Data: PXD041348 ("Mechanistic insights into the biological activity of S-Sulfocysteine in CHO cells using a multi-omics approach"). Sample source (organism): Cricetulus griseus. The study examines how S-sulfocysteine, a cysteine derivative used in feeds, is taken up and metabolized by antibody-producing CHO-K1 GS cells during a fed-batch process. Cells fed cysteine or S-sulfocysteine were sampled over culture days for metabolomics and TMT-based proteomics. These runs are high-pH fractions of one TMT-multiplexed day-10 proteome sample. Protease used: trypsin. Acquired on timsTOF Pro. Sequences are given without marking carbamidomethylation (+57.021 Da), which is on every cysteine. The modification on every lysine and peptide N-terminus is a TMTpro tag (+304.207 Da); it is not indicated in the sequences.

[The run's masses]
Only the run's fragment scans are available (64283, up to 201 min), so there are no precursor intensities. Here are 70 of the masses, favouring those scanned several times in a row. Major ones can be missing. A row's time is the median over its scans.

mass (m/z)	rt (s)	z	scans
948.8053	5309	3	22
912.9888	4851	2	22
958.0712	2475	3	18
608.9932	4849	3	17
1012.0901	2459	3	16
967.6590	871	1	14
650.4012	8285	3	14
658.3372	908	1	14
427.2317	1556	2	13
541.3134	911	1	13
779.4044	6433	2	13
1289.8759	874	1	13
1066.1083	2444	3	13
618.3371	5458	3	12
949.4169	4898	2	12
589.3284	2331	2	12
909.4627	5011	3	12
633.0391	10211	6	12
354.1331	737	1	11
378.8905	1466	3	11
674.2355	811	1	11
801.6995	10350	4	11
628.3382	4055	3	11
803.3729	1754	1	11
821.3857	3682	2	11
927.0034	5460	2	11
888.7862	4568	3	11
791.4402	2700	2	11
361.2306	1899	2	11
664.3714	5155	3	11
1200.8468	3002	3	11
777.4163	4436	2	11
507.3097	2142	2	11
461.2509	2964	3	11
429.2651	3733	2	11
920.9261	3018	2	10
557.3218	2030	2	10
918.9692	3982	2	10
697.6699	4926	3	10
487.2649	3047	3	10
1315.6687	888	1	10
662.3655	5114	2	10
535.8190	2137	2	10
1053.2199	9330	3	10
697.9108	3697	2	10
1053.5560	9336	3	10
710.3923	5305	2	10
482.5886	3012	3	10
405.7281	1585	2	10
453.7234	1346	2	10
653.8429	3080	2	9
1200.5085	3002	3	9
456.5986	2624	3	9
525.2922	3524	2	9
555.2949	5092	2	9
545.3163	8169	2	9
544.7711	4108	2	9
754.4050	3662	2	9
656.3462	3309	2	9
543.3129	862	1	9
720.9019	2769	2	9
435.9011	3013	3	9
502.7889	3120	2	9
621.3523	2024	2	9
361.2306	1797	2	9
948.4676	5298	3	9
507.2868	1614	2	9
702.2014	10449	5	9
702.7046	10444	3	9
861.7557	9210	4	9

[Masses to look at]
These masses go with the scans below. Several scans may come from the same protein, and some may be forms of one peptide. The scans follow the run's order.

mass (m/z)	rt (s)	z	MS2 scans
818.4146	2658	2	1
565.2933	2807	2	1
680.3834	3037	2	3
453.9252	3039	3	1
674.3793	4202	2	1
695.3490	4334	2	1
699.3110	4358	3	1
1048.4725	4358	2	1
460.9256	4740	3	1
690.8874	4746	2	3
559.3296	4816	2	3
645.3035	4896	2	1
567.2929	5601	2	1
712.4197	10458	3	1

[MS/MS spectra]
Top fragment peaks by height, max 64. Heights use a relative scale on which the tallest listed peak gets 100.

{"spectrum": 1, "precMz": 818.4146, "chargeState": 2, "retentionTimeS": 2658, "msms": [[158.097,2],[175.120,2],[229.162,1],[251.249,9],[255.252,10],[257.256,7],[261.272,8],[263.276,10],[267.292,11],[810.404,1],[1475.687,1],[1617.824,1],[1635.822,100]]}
Interpretation: EQQQSEANELR (prob. 0.60)
Peak assignments:
1635.822 → parent
175.120 → y1

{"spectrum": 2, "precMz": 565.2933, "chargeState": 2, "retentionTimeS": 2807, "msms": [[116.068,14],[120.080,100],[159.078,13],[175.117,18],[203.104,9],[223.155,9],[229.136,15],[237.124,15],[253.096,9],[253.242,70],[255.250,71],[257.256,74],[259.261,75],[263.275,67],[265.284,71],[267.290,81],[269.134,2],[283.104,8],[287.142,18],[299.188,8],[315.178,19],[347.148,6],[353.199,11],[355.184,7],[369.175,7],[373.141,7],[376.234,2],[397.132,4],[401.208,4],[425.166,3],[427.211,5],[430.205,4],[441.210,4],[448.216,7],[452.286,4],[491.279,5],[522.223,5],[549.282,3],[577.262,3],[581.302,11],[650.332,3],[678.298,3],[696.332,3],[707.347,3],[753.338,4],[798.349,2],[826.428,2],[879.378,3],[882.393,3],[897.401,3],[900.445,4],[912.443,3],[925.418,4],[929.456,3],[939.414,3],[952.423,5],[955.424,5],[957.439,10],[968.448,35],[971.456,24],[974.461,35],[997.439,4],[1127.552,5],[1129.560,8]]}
Interpretation: FTESGER (prob. 0.90)
Peak assignments:
120.080 → F immonium
175.117 → y1
448.216 → y4
430.205 → y4-H2O
452.286 → b1
678.298 → y6
577.262 → y5
826.428 → b5

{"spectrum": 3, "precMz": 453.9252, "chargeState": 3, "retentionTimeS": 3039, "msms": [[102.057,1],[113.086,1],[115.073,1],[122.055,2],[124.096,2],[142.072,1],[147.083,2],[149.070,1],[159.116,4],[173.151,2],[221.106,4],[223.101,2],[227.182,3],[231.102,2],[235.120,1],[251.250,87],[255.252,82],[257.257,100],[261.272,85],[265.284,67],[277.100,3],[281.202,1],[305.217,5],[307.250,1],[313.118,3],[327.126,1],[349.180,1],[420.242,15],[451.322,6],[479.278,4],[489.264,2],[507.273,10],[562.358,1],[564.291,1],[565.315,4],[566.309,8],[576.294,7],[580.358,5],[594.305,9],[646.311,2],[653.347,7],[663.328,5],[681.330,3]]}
Interpretation: DSSSVEK (prob. 0.90)
Peak assignments:
420.242 → b1
507.273 → b2
594.305 → b3
566.309 → a3
576.294 → b3-H2O
451.322 → y1
663.328 → b4-H2O
580.358 → y2
305.217 → whole tag
479.278 → a2
681.330 → b4
489.264 → b2-H2O
562.358 → y2-H2O

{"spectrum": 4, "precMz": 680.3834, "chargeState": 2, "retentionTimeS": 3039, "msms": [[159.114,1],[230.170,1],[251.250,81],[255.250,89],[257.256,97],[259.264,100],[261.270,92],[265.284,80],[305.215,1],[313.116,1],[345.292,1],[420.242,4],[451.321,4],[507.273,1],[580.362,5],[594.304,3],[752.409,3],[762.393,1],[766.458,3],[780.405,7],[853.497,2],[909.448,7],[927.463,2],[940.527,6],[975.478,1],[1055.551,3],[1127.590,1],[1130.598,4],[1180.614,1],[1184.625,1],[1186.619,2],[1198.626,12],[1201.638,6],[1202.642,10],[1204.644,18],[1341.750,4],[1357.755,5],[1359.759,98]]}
The same neutral mass as scan 3, in a different charge state and at about the same time. Recurring here: scan 3's b1, b2, b3, y1 and y2.
Interpretation: DSSSVEK (prob. 0.90)
Peak assignments:
1359.759 → parent
909.448 → b6
780.405 → b5
940.527 → y6
580.362 → y2
451.321 → y1
420.242 → b1
766.458 → y4
752.409 → a5
594.304 → b3
853.497 → y5
305.215 → whole tag
762.393 → b5-H2O
507.273 → b2

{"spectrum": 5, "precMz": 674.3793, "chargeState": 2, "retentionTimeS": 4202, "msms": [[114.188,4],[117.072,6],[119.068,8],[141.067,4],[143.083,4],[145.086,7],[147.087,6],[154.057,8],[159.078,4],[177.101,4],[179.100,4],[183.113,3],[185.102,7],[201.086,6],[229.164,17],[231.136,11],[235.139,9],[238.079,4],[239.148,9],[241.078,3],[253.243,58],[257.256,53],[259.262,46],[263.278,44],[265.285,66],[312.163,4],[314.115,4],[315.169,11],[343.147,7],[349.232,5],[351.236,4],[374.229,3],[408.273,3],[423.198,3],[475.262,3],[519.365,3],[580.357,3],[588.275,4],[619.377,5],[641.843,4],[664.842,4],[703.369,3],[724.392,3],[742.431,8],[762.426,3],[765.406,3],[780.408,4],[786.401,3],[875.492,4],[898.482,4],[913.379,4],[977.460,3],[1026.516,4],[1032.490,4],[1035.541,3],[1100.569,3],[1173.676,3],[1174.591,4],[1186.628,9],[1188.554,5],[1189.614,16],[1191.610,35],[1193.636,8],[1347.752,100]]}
Interpretation: unassigned

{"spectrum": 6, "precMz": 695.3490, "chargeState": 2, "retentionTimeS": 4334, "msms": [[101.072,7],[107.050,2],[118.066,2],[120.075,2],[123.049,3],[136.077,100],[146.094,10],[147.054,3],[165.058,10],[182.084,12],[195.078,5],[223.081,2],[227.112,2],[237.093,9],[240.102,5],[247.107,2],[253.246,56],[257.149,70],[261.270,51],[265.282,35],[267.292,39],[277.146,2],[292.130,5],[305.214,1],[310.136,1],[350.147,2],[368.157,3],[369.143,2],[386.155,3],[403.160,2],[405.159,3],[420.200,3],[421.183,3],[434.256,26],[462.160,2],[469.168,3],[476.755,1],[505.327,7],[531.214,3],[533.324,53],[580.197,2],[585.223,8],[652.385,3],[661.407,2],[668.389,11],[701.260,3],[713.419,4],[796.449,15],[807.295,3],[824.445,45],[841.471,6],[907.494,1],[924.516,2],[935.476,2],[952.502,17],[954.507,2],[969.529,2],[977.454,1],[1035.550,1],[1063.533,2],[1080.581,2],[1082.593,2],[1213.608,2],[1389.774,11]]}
Interpretation: EVYQQQQY (prob. 0.99)
Peak assignments:
136.077 → Y immonium
533.324 → b2
824.445 → b4
434.256 → b1
952.502 → b5
796.449 → a4
668.389 → a3
505.327 → a2
101.072 → Q immonium
292.130 → y2-H2O
1063.533 → b6-NH3
935.476 → b5-NH3
305.214 → whole tag
310.136 → y2

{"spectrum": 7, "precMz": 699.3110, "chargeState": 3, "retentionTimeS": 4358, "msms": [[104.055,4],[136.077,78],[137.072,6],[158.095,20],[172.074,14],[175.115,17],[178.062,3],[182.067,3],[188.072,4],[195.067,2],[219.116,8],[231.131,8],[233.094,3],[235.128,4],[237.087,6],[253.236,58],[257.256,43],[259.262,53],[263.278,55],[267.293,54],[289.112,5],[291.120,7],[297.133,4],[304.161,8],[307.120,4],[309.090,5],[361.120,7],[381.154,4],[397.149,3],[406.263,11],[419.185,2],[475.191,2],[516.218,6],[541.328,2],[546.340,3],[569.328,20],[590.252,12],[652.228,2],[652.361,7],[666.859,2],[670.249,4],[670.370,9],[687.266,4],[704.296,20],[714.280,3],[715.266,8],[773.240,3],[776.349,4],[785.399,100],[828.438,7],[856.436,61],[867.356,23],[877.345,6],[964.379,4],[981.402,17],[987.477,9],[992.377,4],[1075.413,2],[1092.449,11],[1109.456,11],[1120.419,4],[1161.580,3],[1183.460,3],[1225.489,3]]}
Interpretation: TYTDAMQNYNGNDER (prob. 0.99)
Peak assignments:
785.399 → b4
136.077 → Y immonium
856.436 → b5
867.356 → y7
704.296 → y6
569.328 → b2
158.095 → y1-NH3
981.402 → y8
590.252 → y5
406.263 → b1
1109.456 → y9
670.370 → b3
987.477 → b6
304.161 → y2
652.361 → b3-H2O
828.438 → a5
104.055 → M immonium
687.266 → y6-NH3
964.379 → y8-NH3
541.328 → a2
419.185 → y3

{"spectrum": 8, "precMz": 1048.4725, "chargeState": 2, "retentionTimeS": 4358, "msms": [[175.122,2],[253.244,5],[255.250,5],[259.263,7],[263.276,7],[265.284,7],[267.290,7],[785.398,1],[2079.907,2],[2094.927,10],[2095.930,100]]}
Interpretation: TYTDAMQNYNGNDER (prob. 0.60)
Peak assignments:
2095.930 → parent
175.122 → y1
785.398 → b4

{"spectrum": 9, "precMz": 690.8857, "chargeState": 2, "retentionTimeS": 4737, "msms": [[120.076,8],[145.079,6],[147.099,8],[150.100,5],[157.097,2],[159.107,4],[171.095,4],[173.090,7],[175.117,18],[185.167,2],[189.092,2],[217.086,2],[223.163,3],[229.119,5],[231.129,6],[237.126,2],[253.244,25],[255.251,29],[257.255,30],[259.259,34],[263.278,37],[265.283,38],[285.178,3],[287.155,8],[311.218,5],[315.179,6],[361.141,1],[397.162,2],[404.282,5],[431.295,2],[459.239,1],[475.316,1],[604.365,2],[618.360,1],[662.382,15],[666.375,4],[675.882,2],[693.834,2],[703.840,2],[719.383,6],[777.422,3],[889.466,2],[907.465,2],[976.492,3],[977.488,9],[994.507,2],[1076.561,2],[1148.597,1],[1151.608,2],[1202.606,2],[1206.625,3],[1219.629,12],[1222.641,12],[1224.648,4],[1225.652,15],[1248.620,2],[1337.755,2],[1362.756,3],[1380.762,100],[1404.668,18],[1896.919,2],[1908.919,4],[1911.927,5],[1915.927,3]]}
Interpretation: VAEDTSSVLR (prob. 0.90)
Peak assignments:
1380.762 → parent
175.117 → y1
662.382 → y6
977.488 → y9
719.383 → b4
404.282 → b1
777.422 → y7
976.492 → b7-H2O
994.507 → b7
889.466 → b6-H2O
907.465 → b6
604.365 → b3
475.316 → b2

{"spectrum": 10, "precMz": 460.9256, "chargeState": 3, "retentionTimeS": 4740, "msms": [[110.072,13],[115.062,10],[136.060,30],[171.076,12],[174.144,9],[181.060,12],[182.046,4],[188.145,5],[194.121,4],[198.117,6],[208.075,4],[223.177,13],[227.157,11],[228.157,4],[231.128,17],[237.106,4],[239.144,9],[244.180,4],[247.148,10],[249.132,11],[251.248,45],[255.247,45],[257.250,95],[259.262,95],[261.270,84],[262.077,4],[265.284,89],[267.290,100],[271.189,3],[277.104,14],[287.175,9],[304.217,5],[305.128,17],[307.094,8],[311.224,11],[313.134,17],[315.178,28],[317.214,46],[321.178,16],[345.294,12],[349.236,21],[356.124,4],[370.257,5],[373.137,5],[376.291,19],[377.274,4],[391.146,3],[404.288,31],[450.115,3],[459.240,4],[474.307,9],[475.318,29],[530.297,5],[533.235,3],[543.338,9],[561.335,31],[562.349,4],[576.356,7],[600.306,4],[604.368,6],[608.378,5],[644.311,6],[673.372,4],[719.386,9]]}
The same neutral mass as scan 9, in a different charge state and at about the same time. Recurring here: that scan's b1, b2, b3 and b4.
Interpretation: VAEDTSSVLR (prob. 0.90)
Peak assignments:
404.288 → b1
561.335 → y5
475.318 → b2
376.291 → a1
474.307 → y4
719.386 → b4
604.368 → b3

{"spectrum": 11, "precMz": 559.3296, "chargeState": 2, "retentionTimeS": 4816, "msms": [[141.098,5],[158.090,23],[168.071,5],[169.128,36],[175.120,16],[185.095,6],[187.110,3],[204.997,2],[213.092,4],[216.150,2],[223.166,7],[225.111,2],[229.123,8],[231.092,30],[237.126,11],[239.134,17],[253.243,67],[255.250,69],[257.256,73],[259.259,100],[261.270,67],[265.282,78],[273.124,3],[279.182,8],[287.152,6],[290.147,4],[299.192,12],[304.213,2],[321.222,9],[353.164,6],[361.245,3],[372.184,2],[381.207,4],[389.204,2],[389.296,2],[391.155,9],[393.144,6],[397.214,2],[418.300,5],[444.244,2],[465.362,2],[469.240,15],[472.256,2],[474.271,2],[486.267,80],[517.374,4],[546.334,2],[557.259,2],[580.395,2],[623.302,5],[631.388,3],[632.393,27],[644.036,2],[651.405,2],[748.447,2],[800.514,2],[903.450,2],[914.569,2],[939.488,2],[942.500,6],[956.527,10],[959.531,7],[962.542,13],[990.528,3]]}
Interpretation: LVDPVDR (prob. 0.95)
Peak assignments:
486.267 → y4
632.393 → b3
158.090 → y1-NH3
175.120 → y1
469.240 → y4-NH3
418.300 → b1
290.147 → y2
517.374 → b2
273.124 → y2-NH3
372.184 → y3-NH3

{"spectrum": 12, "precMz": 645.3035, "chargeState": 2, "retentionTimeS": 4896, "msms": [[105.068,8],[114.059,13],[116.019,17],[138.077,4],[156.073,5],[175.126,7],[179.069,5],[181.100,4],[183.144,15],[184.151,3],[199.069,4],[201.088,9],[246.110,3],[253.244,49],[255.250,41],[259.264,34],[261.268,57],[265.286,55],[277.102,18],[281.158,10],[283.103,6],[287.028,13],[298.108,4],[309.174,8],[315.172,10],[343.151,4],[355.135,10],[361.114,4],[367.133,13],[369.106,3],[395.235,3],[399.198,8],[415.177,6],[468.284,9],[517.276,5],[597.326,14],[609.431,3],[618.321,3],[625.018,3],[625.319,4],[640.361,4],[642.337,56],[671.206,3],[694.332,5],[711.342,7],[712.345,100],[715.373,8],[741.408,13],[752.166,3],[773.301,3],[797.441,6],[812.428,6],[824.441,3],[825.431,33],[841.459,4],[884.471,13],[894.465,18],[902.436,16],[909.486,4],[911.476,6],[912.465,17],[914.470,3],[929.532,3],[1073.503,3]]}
Interpretation: unknown

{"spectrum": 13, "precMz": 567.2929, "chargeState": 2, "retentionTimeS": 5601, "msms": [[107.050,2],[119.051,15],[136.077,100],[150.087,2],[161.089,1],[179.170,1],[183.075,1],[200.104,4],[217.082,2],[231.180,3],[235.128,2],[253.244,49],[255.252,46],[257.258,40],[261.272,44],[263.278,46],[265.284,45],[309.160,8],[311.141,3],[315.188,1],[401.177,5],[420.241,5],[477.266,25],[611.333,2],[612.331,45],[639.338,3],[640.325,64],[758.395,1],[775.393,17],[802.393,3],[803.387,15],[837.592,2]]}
Interpretation: DGYYIQA (prob. 0.75)
Peak assignments:
136.077 → Y immonium
640.325 → b3
612.331 → a3
477.266 → b2
775.393 → a4
803.387 → b4
420.241 → b1
200.104 → y2-H2O

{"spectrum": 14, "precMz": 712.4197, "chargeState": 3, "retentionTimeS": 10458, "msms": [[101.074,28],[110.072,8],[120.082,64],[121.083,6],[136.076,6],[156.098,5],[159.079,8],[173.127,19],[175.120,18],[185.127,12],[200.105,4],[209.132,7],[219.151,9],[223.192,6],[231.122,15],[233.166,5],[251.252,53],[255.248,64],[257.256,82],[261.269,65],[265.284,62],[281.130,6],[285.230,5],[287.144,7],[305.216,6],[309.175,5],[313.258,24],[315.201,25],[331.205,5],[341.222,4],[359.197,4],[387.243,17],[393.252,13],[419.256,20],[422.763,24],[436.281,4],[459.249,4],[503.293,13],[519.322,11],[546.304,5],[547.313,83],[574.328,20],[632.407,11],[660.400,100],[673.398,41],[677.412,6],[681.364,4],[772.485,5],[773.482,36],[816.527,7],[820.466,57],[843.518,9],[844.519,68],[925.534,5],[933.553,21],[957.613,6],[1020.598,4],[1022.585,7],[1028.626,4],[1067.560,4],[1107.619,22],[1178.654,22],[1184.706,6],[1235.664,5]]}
Interpretation: NQLLAIASSLFVASQLR (prob. 0.99)
Peak assignments:
660.400 → b3
547.313 → b2
844.519 → b5
120.082 → F immonium
820.466 → y7
673.398 → y6
773.482 → b4
1107.619 → y10
1178.654 → y11
933.553 → y8
574.328 → y5
419.256 → b1
175.120 → y1
503.293 → y4
185.127 → internal-LA
632.407 → a3
519.322 → a2
816.527 → a5
957.613 → b6
1184.706 → b9-H2O
305.216 → whole tag
1028.626 → b7
1020.598 → y9

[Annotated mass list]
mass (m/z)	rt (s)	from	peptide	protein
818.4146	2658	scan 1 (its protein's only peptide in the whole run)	EQQQSEANELR (uncertain)	Gkap1, if the peptide is right (rests on one peptide)
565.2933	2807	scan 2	FTESGER	Mrpl24
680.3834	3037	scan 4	DSSSVEK	Hnrnpab
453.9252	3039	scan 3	DSSSVEK	Hnrnpab
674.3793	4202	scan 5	not assigned	-
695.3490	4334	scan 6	EVYQQQQY	Hnrnpab
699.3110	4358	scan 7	TYTDAMQNYNGNDER	Tspan7
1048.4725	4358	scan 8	TYTDAMQNYNGNDER (uncertain)	Tspan7, if the peptide is right
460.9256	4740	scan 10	VAEDTSSVLR	Propionyl-CoA carboxylase alpha chain, mitochondrial (G3HGS2)
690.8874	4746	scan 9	VAEDTSSVLR	Propionyl-CoA carboxylase alpha chain, mitochondrial (G3HGS2)
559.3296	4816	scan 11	LVDPVDR	Mrpl24
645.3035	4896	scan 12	not assigned	-
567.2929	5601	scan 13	DGYYIQA (uncertain)	Ran, if the peptide is right
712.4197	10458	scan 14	NQLLAIASSLFVASQLR	Propionyl-CoA carboxylase alpha chain, mitochondrial (G3HGS2)

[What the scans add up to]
- Scans 2 and 11: 2 peptides of Large ribosomal subunit protein uL24m (Mrpl24, G3HG71). These scans cover residues 122-128 and 137-143 of its 216 residues.
- Scans 3, 4 and 6: 2 peptides of Heterogeneous nuclear ribonucleoprotein A/B (Hnrnpab, A0A8C2LKX7). These scans cover residues 125-131 and 238-245 of its 334 residues.
- Scans 9, 10 and 14: 2 peptides of Propionyl-CoA carboxylase alpha chain, mitochondrial (I79_009813, G3HGS2). These scans cover residues 667-683 and 798-807 of its 869 residues.